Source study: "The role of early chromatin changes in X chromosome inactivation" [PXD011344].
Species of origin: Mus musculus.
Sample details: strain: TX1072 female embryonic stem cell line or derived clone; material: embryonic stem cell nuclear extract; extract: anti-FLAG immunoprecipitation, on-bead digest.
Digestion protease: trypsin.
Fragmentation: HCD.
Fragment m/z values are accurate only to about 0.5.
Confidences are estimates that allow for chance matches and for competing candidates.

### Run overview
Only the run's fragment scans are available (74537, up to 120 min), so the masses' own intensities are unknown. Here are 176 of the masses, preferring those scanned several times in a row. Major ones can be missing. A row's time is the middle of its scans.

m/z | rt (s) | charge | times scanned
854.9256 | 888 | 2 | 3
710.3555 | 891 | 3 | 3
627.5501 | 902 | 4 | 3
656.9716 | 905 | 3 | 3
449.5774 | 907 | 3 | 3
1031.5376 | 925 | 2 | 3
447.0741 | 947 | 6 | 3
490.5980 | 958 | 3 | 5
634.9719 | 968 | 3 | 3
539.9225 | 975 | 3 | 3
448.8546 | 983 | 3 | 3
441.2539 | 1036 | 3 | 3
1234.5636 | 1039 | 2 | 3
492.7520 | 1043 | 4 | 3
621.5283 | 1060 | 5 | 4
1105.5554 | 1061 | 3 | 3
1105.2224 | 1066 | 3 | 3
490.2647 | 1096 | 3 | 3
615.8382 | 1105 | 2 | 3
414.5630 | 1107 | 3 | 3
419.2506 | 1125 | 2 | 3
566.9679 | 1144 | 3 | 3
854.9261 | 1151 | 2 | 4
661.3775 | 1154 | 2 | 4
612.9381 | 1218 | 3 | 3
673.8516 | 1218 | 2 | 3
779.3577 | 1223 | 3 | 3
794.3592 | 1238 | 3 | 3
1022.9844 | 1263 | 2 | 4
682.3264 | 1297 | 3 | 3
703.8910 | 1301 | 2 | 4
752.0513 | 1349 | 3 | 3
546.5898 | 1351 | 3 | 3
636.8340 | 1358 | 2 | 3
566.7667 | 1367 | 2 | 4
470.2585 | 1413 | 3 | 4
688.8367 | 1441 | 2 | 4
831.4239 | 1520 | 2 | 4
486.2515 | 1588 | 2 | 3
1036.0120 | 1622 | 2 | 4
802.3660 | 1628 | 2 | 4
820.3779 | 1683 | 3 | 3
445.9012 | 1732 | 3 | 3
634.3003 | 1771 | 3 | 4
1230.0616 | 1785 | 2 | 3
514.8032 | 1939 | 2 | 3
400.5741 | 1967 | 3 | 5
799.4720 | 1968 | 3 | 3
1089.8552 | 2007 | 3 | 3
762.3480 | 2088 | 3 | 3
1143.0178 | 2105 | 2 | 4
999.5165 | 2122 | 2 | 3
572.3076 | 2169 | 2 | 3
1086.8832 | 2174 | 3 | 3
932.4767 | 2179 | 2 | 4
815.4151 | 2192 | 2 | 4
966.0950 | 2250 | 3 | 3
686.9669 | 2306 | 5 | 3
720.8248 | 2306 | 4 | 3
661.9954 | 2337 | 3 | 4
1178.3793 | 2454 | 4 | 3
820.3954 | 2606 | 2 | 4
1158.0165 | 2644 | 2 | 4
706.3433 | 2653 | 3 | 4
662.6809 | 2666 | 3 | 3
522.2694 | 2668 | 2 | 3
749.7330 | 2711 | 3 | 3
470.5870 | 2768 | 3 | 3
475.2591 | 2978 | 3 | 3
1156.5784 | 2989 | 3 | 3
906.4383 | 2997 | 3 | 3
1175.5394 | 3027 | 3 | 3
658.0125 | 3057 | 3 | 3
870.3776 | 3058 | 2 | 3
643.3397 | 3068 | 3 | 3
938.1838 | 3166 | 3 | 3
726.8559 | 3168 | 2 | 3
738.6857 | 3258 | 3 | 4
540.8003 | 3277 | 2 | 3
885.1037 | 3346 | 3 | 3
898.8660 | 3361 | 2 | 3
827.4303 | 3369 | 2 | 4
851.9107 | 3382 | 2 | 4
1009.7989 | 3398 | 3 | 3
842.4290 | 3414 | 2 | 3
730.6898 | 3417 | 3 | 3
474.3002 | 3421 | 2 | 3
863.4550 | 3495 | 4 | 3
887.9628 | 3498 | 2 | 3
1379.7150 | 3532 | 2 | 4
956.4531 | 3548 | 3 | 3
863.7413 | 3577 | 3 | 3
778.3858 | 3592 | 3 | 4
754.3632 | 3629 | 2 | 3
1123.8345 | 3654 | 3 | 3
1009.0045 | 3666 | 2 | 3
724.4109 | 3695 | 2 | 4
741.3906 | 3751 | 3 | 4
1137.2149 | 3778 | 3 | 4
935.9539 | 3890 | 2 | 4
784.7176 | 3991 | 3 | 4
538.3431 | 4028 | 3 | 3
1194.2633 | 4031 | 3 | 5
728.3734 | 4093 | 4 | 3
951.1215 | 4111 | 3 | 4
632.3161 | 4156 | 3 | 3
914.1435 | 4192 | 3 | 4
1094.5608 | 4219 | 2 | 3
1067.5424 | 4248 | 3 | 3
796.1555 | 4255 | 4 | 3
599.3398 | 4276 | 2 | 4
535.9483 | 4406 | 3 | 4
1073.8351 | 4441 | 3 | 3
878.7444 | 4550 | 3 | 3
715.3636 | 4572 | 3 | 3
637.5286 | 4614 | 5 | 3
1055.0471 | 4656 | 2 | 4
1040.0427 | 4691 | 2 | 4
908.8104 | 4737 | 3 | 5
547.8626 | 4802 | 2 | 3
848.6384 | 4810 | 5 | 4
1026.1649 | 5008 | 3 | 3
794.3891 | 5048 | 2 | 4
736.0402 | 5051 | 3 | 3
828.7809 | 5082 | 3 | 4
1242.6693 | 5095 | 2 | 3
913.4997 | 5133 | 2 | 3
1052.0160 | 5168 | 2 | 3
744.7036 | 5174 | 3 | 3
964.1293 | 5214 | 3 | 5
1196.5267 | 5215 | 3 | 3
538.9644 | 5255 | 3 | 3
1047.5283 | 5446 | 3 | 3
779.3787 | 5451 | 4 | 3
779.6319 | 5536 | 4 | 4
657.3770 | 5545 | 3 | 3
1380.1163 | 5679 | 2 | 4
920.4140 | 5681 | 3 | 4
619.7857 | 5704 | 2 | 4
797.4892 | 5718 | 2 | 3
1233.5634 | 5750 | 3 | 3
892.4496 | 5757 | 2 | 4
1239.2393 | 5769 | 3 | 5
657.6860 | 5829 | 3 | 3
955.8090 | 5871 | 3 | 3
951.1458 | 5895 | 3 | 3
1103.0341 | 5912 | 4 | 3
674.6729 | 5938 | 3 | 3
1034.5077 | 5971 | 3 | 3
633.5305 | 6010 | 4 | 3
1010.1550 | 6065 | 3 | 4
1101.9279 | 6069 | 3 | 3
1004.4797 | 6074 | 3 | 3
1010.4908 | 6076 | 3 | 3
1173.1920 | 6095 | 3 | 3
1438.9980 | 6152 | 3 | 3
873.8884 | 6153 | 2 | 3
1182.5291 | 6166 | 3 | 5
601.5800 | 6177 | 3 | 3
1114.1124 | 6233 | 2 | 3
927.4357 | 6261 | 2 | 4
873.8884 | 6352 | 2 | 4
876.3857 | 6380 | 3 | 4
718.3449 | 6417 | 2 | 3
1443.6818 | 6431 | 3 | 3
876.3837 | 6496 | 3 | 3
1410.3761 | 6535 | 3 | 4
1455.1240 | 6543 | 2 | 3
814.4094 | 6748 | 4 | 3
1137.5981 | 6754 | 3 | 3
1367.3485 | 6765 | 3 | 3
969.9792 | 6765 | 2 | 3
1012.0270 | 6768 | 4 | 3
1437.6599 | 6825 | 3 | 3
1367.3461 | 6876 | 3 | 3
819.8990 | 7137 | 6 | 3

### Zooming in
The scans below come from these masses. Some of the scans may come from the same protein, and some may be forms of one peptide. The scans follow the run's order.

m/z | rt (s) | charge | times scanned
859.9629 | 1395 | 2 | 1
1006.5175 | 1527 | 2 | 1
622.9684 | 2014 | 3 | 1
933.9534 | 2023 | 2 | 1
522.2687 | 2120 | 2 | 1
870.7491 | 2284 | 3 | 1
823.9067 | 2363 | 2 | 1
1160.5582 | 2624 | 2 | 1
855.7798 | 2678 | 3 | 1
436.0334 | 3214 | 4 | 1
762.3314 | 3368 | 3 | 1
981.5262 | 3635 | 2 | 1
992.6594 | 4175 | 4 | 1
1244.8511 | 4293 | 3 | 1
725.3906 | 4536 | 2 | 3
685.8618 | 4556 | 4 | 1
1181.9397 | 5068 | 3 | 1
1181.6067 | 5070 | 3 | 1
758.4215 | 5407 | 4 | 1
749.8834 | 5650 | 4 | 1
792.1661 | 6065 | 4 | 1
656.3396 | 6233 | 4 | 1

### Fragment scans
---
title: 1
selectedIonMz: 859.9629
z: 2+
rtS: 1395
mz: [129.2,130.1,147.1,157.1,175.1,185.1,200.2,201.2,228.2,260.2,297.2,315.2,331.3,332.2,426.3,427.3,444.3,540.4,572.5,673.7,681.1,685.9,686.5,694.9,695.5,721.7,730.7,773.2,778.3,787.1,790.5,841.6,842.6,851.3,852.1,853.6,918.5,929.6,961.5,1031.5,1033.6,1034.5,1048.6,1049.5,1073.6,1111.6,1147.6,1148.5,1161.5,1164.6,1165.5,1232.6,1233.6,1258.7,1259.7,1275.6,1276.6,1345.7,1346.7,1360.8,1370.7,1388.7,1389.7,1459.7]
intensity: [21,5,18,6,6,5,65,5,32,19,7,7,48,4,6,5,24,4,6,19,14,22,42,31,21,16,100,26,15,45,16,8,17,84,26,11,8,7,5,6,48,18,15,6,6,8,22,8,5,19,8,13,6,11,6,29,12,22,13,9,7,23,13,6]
Ions assigned: y1+ +K at 147.1, y2+ +I at 260.2, y3+ +A at 331.3, y5+ +KI at 572.5, y6+ +N at 686.5, y8+ +QD at 929.6, b2+ +NI at 228.2, b3+ +S at 315.2, b7+ at 790.5, b8+ +Q at 918.5, b9+ +D at 1033.6, b10+ +N at 1147.6, b11+ +K at 1275.6, b12+ +I at 1388.7, b12++ at 694.9, b13+ +A at 1459.7, b13++ at 730.7, b14++ +I at 787.1, y1-H2O+ at 129.2, y4-H2O+ at 426.3, b3-H2O+ at 297.2, b11-NH3+ at 1258.7, b12-H2O+ at 1370.7, a2+ at 200.2, a12+ at 1360.8, y4+ or b4-H2O+ at 444.3, precursor-H2O++ at 851.3, b9+ M+1 at 1034.5, b10+ M+1 at 1148.5, b11-NH3+ M+1 at 1259.7, b11+ M+1 at 1276.6, b12+ M+1 at 1389.7
First choice: NISFGRDQDNKIAIK, 0.99
From: Catenin delta-1 (Ctnnd1, P30999)

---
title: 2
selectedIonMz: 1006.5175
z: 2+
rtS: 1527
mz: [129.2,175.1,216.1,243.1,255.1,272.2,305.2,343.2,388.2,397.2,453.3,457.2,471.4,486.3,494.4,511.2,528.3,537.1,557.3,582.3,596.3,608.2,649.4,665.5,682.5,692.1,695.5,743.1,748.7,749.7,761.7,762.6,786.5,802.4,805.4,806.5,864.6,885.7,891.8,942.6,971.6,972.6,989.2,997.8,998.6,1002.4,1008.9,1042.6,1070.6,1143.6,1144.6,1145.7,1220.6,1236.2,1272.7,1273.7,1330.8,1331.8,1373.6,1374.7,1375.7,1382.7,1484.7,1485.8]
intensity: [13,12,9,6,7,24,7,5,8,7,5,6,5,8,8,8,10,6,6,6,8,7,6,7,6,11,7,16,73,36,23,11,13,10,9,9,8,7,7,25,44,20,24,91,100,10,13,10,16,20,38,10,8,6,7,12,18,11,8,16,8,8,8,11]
Ions assigned: y1+ +R at 175.1, y4+ +TLP at 486.3, y5+ +A at 557.3, y8+ +AGT at 786.5, y10+ +GQ at 971.6, y11+ +V at 1070.6, y13+ +PY at 1330.8, y15+ +PG at 1484.7, y15++ at 743.1, y19++ at 885.7, b2+ +KN at 243.1, b5+ +GNG at 471.4, b6+ +G at 528.3, b8+ +PG at 682.5, b14++ at 649.4, y2-NH3+ at 255.1, b4-NH3+ at 397.2, b5-H2O+ at 453.3, b6-NH3+ at 511.2, y2+ or a3+ at 272.2, y20++ or b10+ at 942.6, precursor-H2O++ at 997.8, y10+ M+1 at 972.6, y13+ M+1 at 1331.8
First choice: KNGNGGPGPYVGQAGTATLPR, 0.99
From: Catenin delta-1 (Ctnnd1, P30999)

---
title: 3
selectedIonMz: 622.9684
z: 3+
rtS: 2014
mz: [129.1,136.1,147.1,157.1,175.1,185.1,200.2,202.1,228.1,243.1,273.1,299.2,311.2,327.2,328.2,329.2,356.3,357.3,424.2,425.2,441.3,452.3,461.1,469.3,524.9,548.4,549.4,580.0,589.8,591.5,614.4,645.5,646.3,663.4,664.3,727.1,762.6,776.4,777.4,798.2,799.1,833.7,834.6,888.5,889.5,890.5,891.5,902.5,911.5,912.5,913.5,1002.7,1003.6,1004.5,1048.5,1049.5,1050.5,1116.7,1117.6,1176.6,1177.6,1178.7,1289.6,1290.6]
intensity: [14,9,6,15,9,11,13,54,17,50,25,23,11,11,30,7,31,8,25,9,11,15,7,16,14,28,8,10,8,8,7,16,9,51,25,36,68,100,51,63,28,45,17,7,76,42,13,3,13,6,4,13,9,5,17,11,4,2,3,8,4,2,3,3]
Ions assigned: y1+ +K at 147.1, y7+ at 911.5, y8+ +H at 1048.5, y8++ at 524.9, y9+ +Q at 1176.6, y10+ +L at 1289.6, y10++ at 645.5, y11++ +Y at 727.1, y12++ +A at 762.6, y14++ +AA at 833.7, b2+ +SN at 202.1, b3+ +A at 273.1, y1-H2O+ at 129.1, y9-H2O++ at 580.0, b2-NH3+ at 185.1, b4-NH3+ at 327.2, a7+ at 663.4, y13++ or y6+ at 798.2, immonium Y at 136.1, y7+ M+1 at 912.5, y8+ M+1 at 1049.5, y9+ M+1 at 1177.6, y10+ M+1 at 1290.6
First choice: SNAAAYLQHLCYRNDK, 0.99
From: Catenin delta-1 (Ctnnd1, P30999)

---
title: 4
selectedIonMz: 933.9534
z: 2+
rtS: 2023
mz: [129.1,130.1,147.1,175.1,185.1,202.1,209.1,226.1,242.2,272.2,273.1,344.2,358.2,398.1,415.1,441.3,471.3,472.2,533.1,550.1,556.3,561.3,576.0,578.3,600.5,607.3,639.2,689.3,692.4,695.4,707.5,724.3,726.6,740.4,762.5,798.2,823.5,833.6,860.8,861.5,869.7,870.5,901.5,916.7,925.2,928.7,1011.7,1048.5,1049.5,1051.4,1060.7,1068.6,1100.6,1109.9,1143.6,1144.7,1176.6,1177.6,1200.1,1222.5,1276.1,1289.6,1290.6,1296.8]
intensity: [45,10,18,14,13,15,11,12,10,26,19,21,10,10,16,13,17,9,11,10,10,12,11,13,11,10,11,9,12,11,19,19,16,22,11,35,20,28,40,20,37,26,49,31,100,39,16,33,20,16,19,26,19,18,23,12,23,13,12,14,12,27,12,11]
The same neutral mass as scan 3, in a different charge state and at about the same time. Shared peaks include that scan's b2+, b3+, y1+, y8+, y9+, y10+, y12++ and y14++.
Ions assigned: y1+ +K at 147.1, y5+ at 695.4, y8+ +HLC at 1048.5, y9+ +Q at 1176.6, y10+ +L at 1289.6, y12++ +AY at 762.5, y14++ +AA at 833.6, b2+ +SN at 202.1, b3+ +A at 273.1, b4+ +A at 344.2, b5+ +A at 415.1, b6+ +Y at 578.3, b15++ at 860.8, y1-H2O+ at 129.1, b2-NH3+ at 185.1, b5-NH3+ at 398.1, b6-NH3+ at 561.3, b10-H2O+ at 1051.4, y13++ or y6+ at 798.2, precursor-H2O++ at 925.2, y8+ M+1 at 1049.5, y9+ M+1 at 1177.6, y10+ M+1 at 1290.6
First choice: SNAAAYLQHLCYRNDK, 0.99
From: Catenin delta-1 (Ctnnd1, P30999)

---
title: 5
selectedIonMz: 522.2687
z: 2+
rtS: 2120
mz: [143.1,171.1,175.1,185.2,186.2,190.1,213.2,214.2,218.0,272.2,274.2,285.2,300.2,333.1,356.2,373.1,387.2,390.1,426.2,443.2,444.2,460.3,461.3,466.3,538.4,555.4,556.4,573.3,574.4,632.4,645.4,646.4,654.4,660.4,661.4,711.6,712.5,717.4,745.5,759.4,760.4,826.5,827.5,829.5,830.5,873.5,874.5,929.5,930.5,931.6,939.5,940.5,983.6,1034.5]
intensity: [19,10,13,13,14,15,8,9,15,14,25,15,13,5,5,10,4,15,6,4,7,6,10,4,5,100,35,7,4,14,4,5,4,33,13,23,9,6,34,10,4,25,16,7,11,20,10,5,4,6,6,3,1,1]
Ions assigned: y1+ +R at 175.1, y2+ +V at 274.2, y3+ +L at 387.2, y5+ +PA at 555.4, y6+ +V at 654.4, y7+ +G at 711.6, y7++ at 356.2, y8+ +D at 826.5, y9+ +C at 929.5, b2+ +NC at 218.0, b3+ +D at 333.1, b4+ +G at 390.1, y5-NH3+ at 538.4, b4-NH3+ at 373.1, a2+ at 190.1, y5+ M+1 at 556.4, y7+ M+1 at 712.5, y8+ M+1 at 827.5
First choice: NCDGVPALVR, 0.99
From: Catenin delta-1 (Ctnnd1, P30999)

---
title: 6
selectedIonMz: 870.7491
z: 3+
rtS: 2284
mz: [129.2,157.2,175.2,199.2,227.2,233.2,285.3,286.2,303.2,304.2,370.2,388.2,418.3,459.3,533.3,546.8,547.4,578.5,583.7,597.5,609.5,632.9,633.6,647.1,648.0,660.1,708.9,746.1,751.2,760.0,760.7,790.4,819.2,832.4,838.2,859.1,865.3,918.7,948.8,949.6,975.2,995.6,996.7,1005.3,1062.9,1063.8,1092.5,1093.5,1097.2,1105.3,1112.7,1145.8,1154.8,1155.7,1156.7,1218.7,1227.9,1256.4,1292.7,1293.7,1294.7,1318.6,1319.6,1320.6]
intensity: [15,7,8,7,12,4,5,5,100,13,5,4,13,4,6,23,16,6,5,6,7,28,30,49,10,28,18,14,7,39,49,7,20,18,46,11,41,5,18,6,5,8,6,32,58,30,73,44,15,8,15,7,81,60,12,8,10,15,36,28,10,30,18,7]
Ions assigned: y1+ +R at 175.2, y2+ +Q at 303.2, y3+ +D at 418.3, y4+ +D at 533.3, y7+ +GLE at 832.4, y8+ +Y at 995.6, y9+ +P at 1092.5, y9++ at 546.8, y11+ +PE at 1318.6, y11++ at 660.1, y15++ at 948.8, y15+++ at 632.9, y16++ +L at 1005.3, y17++ +D at 1062.9, y17+++ at 708.9, y21++ at 1227.9, y22++ +G at 1256.4, y22+++ at 838.2, b5+ at 388.2, b11++ at 578.5, b12+ +H at 1292.7, b12++ at 647.1, b14++ +PE at 760.0, b17++ +PYG at 918.7, b18++ +L at 975.2, b20++ +ED at 1097.2, b21++ +D at 1154.8, y2-H2O+ at 285.3, b5-H2O+ at 370.2, a2+ at 129.2, a6+ at 459.3, b22++ or y21-H2O++ at 1218.7, y8+ M+1 at 996.7, y9+ M+1 at 1093.5, b12+ M+1 at 1293.7, y11+ M+1 at 1319.6
First choice: VGGSSVDLHRFHPEPYGLEDDQR, 0.99
From: Catenin delta-1 (Ctnnd1, P30999)

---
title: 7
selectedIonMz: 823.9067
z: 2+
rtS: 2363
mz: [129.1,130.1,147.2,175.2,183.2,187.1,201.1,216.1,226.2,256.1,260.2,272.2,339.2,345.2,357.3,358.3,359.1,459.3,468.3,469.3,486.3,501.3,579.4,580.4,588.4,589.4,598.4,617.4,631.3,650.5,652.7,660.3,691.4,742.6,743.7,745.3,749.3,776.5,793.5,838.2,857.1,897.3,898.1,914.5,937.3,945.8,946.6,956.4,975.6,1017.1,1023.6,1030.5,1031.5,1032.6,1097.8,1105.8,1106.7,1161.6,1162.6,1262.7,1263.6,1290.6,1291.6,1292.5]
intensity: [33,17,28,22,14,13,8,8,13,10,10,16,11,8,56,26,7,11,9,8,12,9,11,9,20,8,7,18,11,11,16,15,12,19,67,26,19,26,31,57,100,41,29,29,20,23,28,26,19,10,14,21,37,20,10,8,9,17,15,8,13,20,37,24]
Ions assigned: y1+ +K at 147.2, y2+ +L at 260.2, y3+ +P at 357.3, y5+ +ME at 617.4, y11+ at 1161.6, b7+ at 745.3, b10+ +LGD at 1030.5, b12+ +ME at 1290.6, y1-H2O+ at 129.1, y3-H2O+ at 339.2, a2+ at 187.1, a12+ at 1262.7, y4-H2O+ or b4-H2O+ at 468.3, y4+ or b4+ at 486.3, y11+ M+1 at 1162.6
First choice: TLDRSGDLGDMEPLK, 0.99
From: Catenin delta-1 (Ctnnd1, P30999)

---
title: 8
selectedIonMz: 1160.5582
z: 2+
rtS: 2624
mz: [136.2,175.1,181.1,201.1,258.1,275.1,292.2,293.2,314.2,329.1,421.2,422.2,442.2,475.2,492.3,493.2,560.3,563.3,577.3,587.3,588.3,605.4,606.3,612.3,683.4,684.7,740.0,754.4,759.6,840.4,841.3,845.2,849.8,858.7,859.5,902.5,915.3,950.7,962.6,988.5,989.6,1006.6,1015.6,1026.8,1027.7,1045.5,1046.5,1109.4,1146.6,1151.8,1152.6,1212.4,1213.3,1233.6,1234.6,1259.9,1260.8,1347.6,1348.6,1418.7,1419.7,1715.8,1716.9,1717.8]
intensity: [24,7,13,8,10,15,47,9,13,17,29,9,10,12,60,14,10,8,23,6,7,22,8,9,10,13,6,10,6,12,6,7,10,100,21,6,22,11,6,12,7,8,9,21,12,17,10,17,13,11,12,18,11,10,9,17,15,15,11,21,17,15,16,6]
Ions assigned: y4+ at 422.2, y6+ +SC at 612.3, y7+ +A at 683.4, y8+ +A at 754.4, y10+ +PH at 988.5, y11+ +G at 1045.5, y12+ +T at 1146.6, y13+ +S at 1233.6, y14+ +N at 1347.6, y15+ +A at 1418.7, y16++ +V at 759.6, y18+ +PT at 1715.8, y18++ at 858.7, y19++ +L at 915.3, y20++ +A at 950.7, b2+ +YQ at 292.2, b3+ +E at 421.2, b4+ +A at 492.3, b5+ +L at 605.4, b8+ +PTV at 902.5, y2-NH3+ at 201.1, y3-NH3+ at 258.1, b4-NH3+ at 475.2, b5-H2O+ at 587.3, b5-NH3+ at 588.3, a5+ at 577.3, b2-NH3+ or y3+ at 275.1, precursor-H2O++ at 1151.8, b4+ M+1 at 493.2, b5+ M+1 at 606.3, y10+ M+1 at 989.6, y11+ M+1 at 1046.5, y13+ M+1 at 1234.6, y14+ M+1 at 1348.6, y15+ M+1 at 1419.7, y18+ M+1 at 1716.9
First choice: YQEALPTVANSTGPHAASCFGAK, 0.99
From: Catenin delta-1 (Ctnnd1, P30999)

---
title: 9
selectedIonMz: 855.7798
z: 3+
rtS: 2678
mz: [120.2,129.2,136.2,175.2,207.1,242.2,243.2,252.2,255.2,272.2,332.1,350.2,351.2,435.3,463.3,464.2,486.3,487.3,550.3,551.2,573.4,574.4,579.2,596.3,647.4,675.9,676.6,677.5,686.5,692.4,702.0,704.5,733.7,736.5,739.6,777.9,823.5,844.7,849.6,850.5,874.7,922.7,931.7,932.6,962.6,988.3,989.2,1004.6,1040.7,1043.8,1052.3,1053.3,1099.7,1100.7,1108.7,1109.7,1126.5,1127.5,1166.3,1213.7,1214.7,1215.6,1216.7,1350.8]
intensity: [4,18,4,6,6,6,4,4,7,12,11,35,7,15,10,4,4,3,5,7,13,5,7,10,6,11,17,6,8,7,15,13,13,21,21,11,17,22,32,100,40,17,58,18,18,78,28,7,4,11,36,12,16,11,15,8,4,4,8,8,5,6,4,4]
Ions assigned: y1+ +R at 175.2, y2+ +P at 272.2, y4+ +TI at 486.3, y5+ +S at 573.4, y6+ +Y at 736.5, y7+ +L at 849.6, y8+ +L at 962.6, y9+ +H at 1099.7, y10+ +N at 1213.7, y11+ +H at 1350.8, y11++ at 675.9, y15++ at 874.7, y16++ +N at 931.7, y17++ +L at 988.3, y18++ +K at 1052.3, y18+++ at 702.0, y19++ +L at 1108.7, y19+++ at 739.6, y20++ +D at 1166.3, y20+++ at 777.9, b3+ +FSD at 350.2, b4+ +L at 463.3, b6+ +KL at 704.5, b11+ at 1215.6, b18++ at 1040.7, y2-NH3+ at 255.2, y16-H2O++ at 922.7, b3-H2O+ at 332.1, b6-H2O+ at 686.5, a2+ at 207.1, a4+ at 435.3, immonium Y at 136.2, b3+ M+1 at 351.2, b4+ M+1 at 464.2, y10+ M+1 at 1214.7, b11+ M+1 at 1216.7
First choice: FSDLKLNGPQDHNHLLYSTIPR, 0.99
From: Catenin delta-1 (Ctnnd1, P30999)

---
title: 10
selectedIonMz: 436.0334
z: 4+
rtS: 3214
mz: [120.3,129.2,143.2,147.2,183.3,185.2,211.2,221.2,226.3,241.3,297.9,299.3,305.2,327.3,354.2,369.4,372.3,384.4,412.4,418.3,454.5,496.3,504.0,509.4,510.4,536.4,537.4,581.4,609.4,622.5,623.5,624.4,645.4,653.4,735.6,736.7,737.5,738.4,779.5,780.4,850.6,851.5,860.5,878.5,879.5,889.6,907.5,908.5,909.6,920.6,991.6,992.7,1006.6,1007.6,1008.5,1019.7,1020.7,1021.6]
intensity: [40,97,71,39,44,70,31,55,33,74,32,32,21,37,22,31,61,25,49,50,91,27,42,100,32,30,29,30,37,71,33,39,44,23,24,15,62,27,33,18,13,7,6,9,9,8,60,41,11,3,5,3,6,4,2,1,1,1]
Ions assigned: y1+ +K at 147.2, y3+ +PK at 372.3, y5+ +DH at 624.4, y6+ +L at 737.5, y6++ at 369.4, y7+ +L at 850.6, y8+ +G at 907.5, y8++ at 454.5, y9+ +V at 1006.6, y9++ at 504.0, b3+ +LKG at 299.3, b4+ +I at 412.4, b6+ +PI at 622.5, b7+ +L at 735.6, y3-H2O+ at 354.2, y8-H2O+ at 889.6, a4+ at 384.4, y4+ or b5+ at 509.4, b6+ M+1 at 623.5, y6+ M+1 at 738.4, y7+ M+1 at 851.5, y8+ M+1 at 908.5, y9+ M+1 at 1007.6
First choice: LKGIPILVGLLDHPKK, 0.99
From: Catenin delta-1 (Ctnnd1, P30999)

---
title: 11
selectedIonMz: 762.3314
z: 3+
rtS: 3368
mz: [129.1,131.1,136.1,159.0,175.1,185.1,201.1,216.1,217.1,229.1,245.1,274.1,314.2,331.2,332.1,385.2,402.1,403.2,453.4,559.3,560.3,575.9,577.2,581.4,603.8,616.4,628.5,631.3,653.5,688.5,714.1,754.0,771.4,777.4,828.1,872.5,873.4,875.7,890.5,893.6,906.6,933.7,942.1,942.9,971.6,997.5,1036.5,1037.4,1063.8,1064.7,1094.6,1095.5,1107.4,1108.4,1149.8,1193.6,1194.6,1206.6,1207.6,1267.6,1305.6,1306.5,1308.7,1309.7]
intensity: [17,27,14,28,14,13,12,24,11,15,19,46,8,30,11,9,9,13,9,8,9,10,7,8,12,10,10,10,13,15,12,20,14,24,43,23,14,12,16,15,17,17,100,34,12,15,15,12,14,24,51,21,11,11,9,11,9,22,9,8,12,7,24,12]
Ions assigned: no assignments
First choice: unknown

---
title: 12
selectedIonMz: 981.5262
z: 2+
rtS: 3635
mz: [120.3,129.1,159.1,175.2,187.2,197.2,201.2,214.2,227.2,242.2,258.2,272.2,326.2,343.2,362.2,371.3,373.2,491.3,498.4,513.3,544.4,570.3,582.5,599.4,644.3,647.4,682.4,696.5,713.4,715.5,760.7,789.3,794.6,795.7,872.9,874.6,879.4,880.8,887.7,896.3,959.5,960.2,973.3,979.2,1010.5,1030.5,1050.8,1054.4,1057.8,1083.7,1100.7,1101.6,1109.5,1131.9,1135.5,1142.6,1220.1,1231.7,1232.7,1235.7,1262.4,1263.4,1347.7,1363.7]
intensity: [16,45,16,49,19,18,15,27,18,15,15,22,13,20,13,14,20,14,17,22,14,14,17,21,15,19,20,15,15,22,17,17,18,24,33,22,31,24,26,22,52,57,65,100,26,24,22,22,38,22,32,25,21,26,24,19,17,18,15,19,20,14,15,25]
Ions assigned: y1+ +R at 175.2, y3+ +VV at 373.2, y5+ +PE at 599.4, y7+ +FQ at 874.6, y9+ +LL at 1100.7, y15++ at 887.7, b5+ at 513.3, b6+ +G at 570.3, b11+ at 1235.7, b12+ +Q at 1363.7, y9-NH3+ at 1083.7, b7-H2O+ at 715.5, a3+ at 258.2, immonium F at 120.3, y9+ M+1 at 1101.6
First choice: TSPARGYELLFQPEVVR, 0.98
From: Catenin delta-1 (Ctnnd1, P30999)

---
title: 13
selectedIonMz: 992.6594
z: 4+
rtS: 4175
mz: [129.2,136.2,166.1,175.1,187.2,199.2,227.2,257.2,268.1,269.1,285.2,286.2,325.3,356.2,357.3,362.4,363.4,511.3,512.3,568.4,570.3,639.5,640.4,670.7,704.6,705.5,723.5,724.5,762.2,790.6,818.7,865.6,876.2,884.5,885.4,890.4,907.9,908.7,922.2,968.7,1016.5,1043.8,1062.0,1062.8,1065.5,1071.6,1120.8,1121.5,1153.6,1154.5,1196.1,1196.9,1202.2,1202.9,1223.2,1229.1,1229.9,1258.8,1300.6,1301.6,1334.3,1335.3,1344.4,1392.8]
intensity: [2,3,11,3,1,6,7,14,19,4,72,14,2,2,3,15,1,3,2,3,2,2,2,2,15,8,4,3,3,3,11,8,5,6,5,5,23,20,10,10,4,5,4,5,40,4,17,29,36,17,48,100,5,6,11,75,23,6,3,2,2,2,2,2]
Ions assigned: y1+ +R at 175.1, y2++ +R at 166.1, y6+ at 723.5, y6++ at 362.4, y12++ at 704.6, y14++ +LD at 818.7, y29+++ at 1153.6, b2+ +FH at 285.2, b4+ +PE at 511.3, b11+ at 1300.6, b2-NH3+ at 268.1, a2+ at 257.2, b22+++ or y8-NH3+ at 908.7, y29-H3PO4+++ or y28+++ at 1120.8, y30+++ or y31-H3PO4+++ at 1196.1, immonium Y at 136.2, b11+ M+1 at 1301.6
First choice: FHPEPYGLEDDQRS[Phospho]MGYDDLDYGMMSDYGTARR, 0.40 or FHPEPYGLEDDQRSMGY[Phospho]DDLDYGMMSDYGTARR, 0.25 or FHPEPY[Phospho]GLEDDQRSMGYDDLDYGMMSDYGTARR, 0.20
From: Catenin delta-1 (Ctnnd1, P30999)

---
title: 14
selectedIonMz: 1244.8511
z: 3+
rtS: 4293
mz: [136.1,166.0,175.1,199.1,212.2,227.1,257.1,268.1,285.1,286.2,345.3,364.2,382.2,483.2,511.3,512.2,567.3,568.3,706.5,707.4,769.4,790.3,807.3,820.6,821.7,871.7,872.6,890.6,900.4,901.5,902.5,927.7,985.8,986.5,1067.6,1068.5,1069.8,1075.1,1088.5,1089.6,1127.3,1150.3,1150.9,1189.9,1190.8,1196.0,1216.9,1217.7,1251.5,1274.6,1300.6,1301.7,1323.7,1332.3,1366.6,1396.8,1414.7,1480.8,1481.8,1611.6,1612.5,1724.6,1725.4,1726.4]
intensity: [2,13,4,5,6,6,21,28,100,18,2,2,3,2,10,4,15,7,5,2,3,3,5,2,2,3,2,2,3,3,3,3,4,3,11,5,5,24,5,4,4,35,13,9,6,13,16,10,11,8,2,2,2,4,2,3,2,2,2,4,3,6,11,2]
Ions assigned: y1+ +R at 175.1, y5+ at 567.3, y7+ +SD at 769.4, y8+ +M at 900.4, y10+ +GM at 1088.5, y11+ +Y at 1251.5, y12+ +D at 1366.6, y21++ at 1216.9, y22++ +D at 1274.6, y23++ +D at 1332.3, y24++ +E at 1396.8, y28++ at 1611.6, y30++ +PE at 1724.6, y30+++ at 1150.3, y31+++ +H at 1196.0, b2+ +FH at 285.1, b3+ +P at 382.2, b4+ +E at 511.3, b11+ at 1300.6, y31-H2O+++ at 1189.9, b2-NH3+ at 268.1, b3-H2O+ at 364.2, a2+ at 257.1, a4+ at 483.2, immonium Y at 136.1, b4+ M+1 at 512.2, y5+ M+1 at 568.3, y10+ M+1 at 1089.6, b11+ M+1 at 1301.7
First choice: FHPEPYGLEDDQ[Deamidated]RSMGYDDLDYGMMSDYGTAR, 0.85
From: Catenin delta-1 (Ctnnd1, P30999)

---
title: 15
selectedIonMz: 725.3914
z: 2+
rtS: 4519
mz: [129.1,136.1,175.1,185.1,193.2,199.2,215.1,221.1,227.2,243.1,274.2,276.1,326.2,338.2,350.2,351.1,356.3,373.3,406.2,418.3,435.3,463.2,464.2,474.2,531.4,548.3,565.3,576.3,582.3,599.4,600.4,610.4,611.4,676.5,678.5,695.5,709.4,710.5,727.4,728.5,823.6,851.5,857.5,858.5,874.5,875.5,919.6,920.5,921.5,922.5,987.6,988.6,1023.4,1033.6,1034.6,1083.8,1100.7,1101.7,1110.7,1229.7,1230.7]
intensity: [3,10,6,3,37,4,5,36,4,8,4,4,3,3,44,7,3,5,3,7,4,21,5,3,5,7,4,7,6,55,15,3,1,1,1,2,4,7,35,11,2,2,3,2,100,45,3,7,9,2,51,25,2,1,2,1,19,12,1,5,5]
Compared with scan 12, the neutral mass is about 512.27 Da lighter. Shared peaks include that scan's y1+, y3+, y5+, y7+ and y9+. Moved by the same mass: that scan's b12+ to 851.5 (b7+ here).
Ions assigned: y1+ +R at 175.1, y2+ +V at 274.2, y3+ +V at 373.3, y5+ +PE at 599.4, y6+ +Q at 727.4, y7+ +F at 874.5, y8+ +L at 987.6, y9+ +L at 1100.7, y10+ +E at 1229.7, b2+ +GY at 221.1, b3+ +E at 350.2, b4+ +L at 463.2, b5+ +L at 576.3, b7+ +FQ at 851.5, y3-NH3+ at 356.3, y5-NH3+ at 582.3, y6-H2O+ at 709.4, y6-NH3+ at 710.5, y7-NH3+ at 857.5, a2+ at 193.2, a4+ at 435.3, a5+ at 548.3, a6+ at 695.5, a8+ at 920.5, immonium Y at 136.1, b3+ M+1 at 351.1, b4+ M+1 at 464.2, y5+ M+1 at 600.4, y6+ M+1 at 728.5, y7-NH3+ M+1 at 858.5, y7+ M+1 at 875.5, y8+ M+1 at 988.6, y9+ M+1 at 1101.7, y10+ M+1 at 1230.7
First choice: GYELLFQPEVVR, 0.99
From: Catenin delta-1 (Ctnnd1, P30999)

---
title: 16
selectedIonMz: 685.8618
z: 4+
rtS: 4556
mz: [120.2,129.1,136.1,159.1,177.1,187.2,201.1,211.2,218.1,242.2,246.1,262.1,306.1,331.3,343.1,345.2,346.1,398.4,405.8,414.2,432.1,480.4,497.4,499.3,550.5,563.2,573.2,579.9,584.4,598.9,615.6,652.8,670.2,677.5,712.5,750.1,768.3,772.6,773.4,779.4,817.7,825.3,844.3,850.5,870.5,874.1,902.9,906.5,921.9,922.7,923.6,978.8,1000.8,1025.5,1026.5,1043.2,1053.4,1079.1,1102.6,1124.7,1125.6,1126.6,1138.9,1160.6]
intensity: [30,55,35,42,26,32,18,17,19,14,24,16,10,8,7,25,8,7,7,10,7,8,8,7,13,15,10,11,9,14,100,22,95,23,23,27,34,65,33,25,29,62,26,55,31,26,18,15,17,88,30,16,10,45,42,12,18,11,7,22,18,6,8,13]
Ions assigned: no assignments
First choice: no peptide assigned

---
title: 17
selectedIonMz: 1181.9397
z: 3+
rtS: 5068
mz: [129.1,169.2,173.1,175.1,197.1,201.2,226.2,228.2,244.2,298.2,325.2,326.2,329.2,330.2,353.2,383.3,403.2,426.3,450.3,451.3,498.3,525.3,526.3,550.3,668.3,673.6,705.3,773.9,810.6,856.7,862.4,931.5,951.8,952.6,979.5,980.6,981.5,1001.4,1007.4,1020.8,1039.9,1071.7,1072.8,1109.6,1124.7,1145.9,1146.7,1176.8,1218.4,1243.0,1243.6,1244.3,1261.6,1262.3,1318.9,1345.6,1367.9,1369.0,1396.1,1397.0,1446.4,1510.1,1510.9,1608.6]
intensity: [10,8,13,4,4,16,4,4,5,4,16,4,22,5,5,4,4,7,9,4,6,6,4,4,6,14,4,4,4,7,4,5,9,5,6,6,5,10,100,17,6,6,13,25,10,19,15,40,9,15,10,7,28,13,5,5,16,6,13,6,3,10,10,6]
Ions assigned: y3+ +FRK at 450.3, y18++ at 1020.8, y21++ +PVD at 1176.8, y25++ at 1367.9, y26++ +G at 1396.1, y28++ +PM at 1510.1, y28+++ at 1007.4, y30++ +PV at 1608.6, y30+++ at 1072.8, b2+ +TV at 201.2, b3+ +Q at 329.2, b4+ +P at 426.3, b5+ +V at 525.3, b8+ +PMG at 810.6, y1-H2O+ at 129.1, y28-H2O+++ at 1001.4, a2+ at 173.1, y31-H2O+++ or y31-NH3+++ at 1109.6, y23++ or a13+ at 1261.6, y3+ M+1 at 451.3
First choice: TVQPVPMGPDGLPVDASAVSN[Deamidated]NYIQTLGRDFRK, 0.45 or TVQPVPMGPDGLPVDASAVSNN[Deamidated]YIQTLGRDFRK, 0.20 or TVQPVPMGPDGLPVDASAVSNNYIQ[Deamidated]TLGRDFRK, 0.15
From: Catenin delta-1 (Ctnnd1, P30999), if the peptide is right

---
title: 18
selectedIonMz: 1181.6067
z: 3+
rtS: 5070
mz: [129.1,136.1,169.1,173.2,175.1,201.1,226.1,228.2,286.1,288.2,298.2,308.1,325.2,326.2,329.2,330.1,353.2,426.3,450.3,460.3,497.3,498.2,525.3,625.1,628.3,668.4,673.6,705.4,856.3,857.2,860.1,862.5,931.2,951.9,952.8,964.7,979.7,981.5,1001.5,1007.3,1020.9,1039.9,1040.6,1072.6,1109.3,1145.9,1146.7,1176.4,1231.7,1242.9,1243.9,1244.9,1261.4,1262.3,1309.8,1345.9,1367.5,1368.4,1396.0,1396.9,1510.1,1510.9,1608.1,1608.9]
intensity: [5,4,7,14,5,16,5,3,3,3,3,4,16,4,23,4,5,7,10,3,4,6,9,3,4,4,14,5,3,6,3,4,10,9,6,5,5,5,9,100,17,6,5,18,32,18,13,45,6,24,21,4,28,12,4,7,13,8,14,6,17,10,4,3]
Ions assigned: y3+ +FRK at 450.3, y18++ at 1020.9, y21++ +PVD at 1176.4, y23++ +GL at 1261.4, y25++ +PD at 1367.5, y26++ +G at 1396.0, y26+++ at 931.2, y28++ +PM at 1510.1, y28+++ at 1007.3, y30++ +PV at 1608.1, y30+++ at 1072.6, b2+ +TV at 201.1, b3+ +Q at 329.2, b4+ +P at 426.3, b5+ +V at 525.3, y1-H2O+ at 129.1, y2-NH3+ at 286.1, y24-H2O++ at 1309.8, a2+ at 173.2, y31-H2O+++ or y31-NH3+++ at 1109.3, immonium Y at 136.1
First choice: TVQPVPMGPDGLPVDASAVSNNYIQTLGRDFRK, 0.90
From: Catenin delta-1 (Ctnnd1, P30999)

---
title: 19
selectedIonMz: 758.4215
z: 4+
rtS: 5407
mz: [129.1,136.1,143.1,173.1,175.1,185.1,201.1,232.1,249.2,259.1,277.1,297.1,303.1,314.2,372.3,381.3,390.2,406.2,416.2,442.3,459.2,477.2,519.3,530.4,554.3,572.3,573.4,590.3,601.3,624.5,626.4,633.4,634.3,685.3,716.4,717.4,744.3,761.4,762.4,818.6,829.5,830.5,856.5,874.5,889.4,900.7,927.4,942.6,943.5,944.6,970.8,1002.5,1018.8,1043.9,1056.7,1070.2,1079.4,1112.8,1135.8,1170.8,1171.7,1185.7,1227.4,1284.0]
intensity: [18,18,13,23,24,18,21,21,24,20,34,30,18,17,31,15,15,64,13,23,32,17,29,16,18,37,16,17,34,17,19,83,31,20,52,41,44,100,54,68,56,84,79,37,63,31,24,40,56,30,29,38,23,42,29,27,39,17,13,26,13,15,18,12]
Ions assigned: y1+ +R at 175.1, y2+ +G at 232.1, y3+ +A at 303.1, y4+ +C at 406.2, y5+ +L at 519.3, y6+ +N at 633.4, y7+ +Q at 761.4, y7++ at 381.3, y8+ +I at 874.5, y10+ +GA at 1002.5, y17++ at 829.5, b2+ +IY at 277.1, b3+ +I at 390.2, b4+ +S at 477.2, b5+ +L at 590.3, b7++ +LK at 416.2, b16++ at 900.7, b17+++ +A at 624.5, b20++ +SAG at 1043.9, b21++ +A at 1079.4, b22++ +I at 1135.8, y8-H2O+ at 856.5, b2-H2O+ at 259.1, b5-H2O+ at 572.3, b8-H2O+ at 942.6, b8-NH3+ at 943.5, b21-H2O++ at 1070.2, a2+ at 249.2, immonium Y at 136.1, b5-H2O+ M+1 at 573.4, y6+ M+1 at 634.3, y7+ M+1 at 762.4, b8-NH3+ M+1 at 944.6
First choice: IYISLLKESKTPAILEASAGAIQNLCAGR, 0.99
From: Catenin delta-1 (Ctnnd1, P30999)

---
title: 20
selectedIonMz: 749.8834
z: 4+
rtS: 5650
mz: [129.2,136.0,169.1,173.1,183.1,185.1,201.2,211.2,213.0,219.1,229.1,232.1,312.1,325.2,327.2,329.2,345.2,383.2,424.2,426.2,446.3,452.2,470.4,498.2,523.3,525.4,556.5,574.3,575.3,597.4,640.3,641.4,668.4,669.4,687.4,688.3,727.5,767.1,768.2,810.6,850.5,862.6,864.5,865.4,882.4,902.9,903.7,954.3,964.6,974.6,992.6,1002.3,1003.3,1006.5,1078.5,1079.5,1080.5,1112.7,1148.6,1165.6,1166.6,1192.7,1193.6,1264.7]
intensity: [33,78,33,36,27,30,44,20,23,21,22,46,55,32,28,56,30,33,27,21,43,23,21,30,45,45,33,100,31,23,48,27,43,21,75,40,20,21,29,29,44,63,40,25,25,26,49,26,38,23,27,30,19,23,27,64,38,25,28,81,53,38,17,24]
Against scan 18, the neutral mass is about 546.29 Da lighter. Shared peaks include scan 18's b2+, b3+, b4+ and b5+. Moved by the same mass, divided by the ion's charge: that scan's y21++ to 902.9 (y17++ here).
Ions assigned: y2+ +GR at 232.1, y3+ +L at 345.2, y4+ +T at 446.3, y5+ +Q at 574.3, y6+ +I at 687.4, y7+ +Y at 850.5, y8+ +N at 964.6, y9+ +N at 1078.5, y10+ +S at 1165.6, y11+ +V at 1264.7, y12++ +A at 668.4, y17++ at 902.9, b2+ +TV at 201.2, b3+ +Q at 329.2, b4+ +P at 426.2, b5+ +V at 525.4, b8+ +PMG at 810.6, b11+ +PDG at 1079.5, b12+ +L at 1192.7, y3-H2O+ at 327.2, y10-NH3+ at 1148.6, b2-H2O+ at 183.1, a2+ at 173.1, immonium Y at 136.0, y5+ M+1 at 575.3, y6+ M+1 at 688.3, b11+ M+1 at 1080.5, y10+ M+1 at 1166.6, b12+ M+1 at 1193.6
First choice: TVQPVPMGPDGLPVDASAVSNNYIQTLGR, 0.99
From: Catenin delta-1 (Ctnnd1, P30999)

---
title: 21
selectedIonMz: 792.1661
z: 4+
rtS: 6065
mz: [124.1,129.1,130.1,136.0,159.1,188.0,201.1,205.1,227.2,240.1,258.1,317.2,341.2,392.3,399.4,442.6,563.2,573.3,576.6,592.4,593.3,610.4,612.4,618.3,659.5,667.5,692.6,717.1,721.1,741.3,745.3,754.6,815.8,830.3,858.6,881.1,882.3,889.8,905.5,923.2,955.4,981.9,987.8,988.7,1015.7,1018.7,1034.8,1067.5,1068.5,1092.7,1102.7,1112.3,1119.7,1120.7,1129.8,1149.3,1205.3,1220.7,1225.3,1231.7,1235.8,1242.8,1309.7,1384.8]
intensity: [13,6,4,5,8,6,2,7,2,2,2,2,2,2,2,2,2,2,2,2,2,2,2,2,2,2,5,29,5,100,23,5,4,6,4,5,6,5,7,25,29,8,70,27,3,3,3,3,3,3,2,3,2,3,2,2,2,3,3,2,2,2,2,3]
Ions assigned: y2++ +VK at 124.1, y3+ +A at 317.2, y8+ at 905.5, y9+ +L at 1018.7, y11+ +AM at 1220.7, y12++ +I at 667.5, y13++ +V at 717.1, y24+++ at 923.2, y25+++ +P at 955.4, y26+++ +P at 987.8, b2+ +GM[Oxidation] at 205.1, y1-H2O+ at 129.1, b13-H2O++ or b13-NH3++ at 745.3
First choice: GM[Oxidation]PPPSNWRQPELPEVIAMLGFRLDAVK selected as M+1, 0.85
From: Catenin delta-1 (Ctnnd1, P30999)

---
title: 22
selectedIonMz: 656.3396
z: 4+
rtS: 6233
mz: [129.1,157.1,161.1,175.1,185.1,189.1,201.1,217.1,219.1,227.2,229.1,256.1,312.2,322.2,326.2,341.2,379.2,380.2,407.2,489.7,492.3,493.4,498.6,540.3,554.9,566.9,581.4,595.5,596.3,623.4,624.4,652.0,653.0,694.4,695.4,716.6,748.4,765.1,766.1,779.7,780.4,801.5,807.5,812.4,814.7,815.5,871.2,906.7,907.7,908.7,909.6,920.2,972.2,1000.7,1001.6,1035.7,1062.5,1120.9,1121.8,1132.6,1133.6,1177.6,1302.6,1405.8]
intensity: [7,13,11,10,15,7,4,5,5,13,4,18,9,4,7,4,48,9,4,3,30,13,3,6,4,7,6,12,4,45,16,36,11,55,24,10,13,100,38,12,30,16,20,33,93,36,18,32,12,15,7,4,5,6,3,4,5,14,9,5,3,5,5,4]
Ions assigned: y1+ +R at 175.1, y2+ +F at 322.2, y3+ +G at 379.2, y4+ +L at 492.3, y5+ +M at 623.4, y5++ at 312.2, y6+ +A at 694.4, y7+ +I at 807.5, y8+ +V at 906.7, y9+ +E at 1035.7, y10+ +P at 1132.6, y10++ at 566.9, y19++ at 1120.9, y21+++ +PP at 812.4, b2+ +GM at 189.1, b7++ at 341.2, b16++ at 908.7, b18++ +IA at 1000.7, y1-H2O+ at 157.1, a2+ at 161.1, precursor-H2O++++ at 652.0, y3+ M+1 at 380.2, y4+ M+1 at 493.4, y5+ M+1 at 624.4, y6+ M+1 at 695.4, y8+ M+1 at 907.7
First choice: GMPPPSNWRQPELPEVIAMLGFR, 0.99
From: Catenin delta-1 (Ctnnd1, P30999)

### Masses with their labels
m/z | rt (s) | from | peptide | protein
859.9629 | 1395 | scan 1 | NISFGRDQDNKIAIK | Ctnnd1
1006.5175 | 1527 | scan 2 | KNGNGGPGPYVGQAGTATLPR | Ctnnd1
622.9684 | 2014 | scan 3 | SNAAAYLQHLCYRNDK | Ctnnd1
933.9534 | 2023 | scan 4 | SNAAAYLQHLCYRNDK | Ctnnd1
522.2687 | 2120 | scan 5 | NCDGVPALVR | Ctnnd1
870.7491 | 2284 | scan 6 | VGGSSVDLHRFHPEPYGLEDDQR | Ctnnd1
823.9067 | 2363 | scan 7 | TLDRSGDLGDMEPLK | Ctnnd1
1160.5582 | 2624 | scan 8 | YQEALPTVANSTGPHAASCFGAK | Ctnnd1
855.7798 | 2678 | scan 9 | FSDLKLNGPQDHNHLLYSTIPR | Ctnnd1
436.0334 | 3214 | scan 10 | LKGIPILVGLLDHPKK | Ctnnd1
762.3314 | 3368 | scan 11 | unknown | -
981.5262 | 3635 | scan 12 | TSPARGYELLFQPEVVR | Ctnnd1
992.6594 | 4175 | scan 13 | FHPEPYGLEDDQRS[Phospho]MGYDDLDYGMMSDYGTARR (site uncertain) | Ctnnd1
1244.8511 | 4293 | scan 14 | FHPEPYGLEDDQ[Deamidated]RSMGYDDLDYGMMSDYGTAR | Ctnnd1
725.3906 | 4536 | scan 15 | GYELLFQPEVVR | Ctnnd1
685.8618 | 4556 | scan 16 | unknown | -
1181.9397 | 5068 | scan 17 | TVQPVPMGPDGLPVDASAVSN[Deamidated]NYIQTLGRDFRK (only a guess) | Ctnnd1, if the peptide is right
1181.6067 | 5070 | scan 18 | TVQPVPMGPDGLPVDASAVSNNYIQTLGRDFRK | Ctnnd1
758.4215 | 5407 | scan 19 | IYISLLKESKTPAILEASAGAIQNLCAGR | Ctnnd1
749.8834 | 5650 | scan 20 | TVQPVPMGPDGLPVDASAVSNNYIQTLGR | Ctnnd1
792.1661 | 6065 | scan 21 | GM[Oxidation]PPPSNWRQPELPEVIAMLGFRLDAVK selected as M+1 | Ctnnd1
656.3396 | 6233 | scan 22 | GMPPPSNWRQPELPEVIAMLGFR | Ctnnd1

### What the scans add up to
- Scans 1, 2, 3, 4, 5, 6, 7, 8, 9, 10, 12, 13, 14, 15, 18, 19, 20, 21 and 22: 18 peptides of Catenin delta-1 (Ctnnd1, P30999). These scans cover residues 80-101, 152-204, 265-307, 356-399, 407-422, 434-458, 600-622, 650-695 and 916-930 of its 938 residues. Scan 17 may belong here too.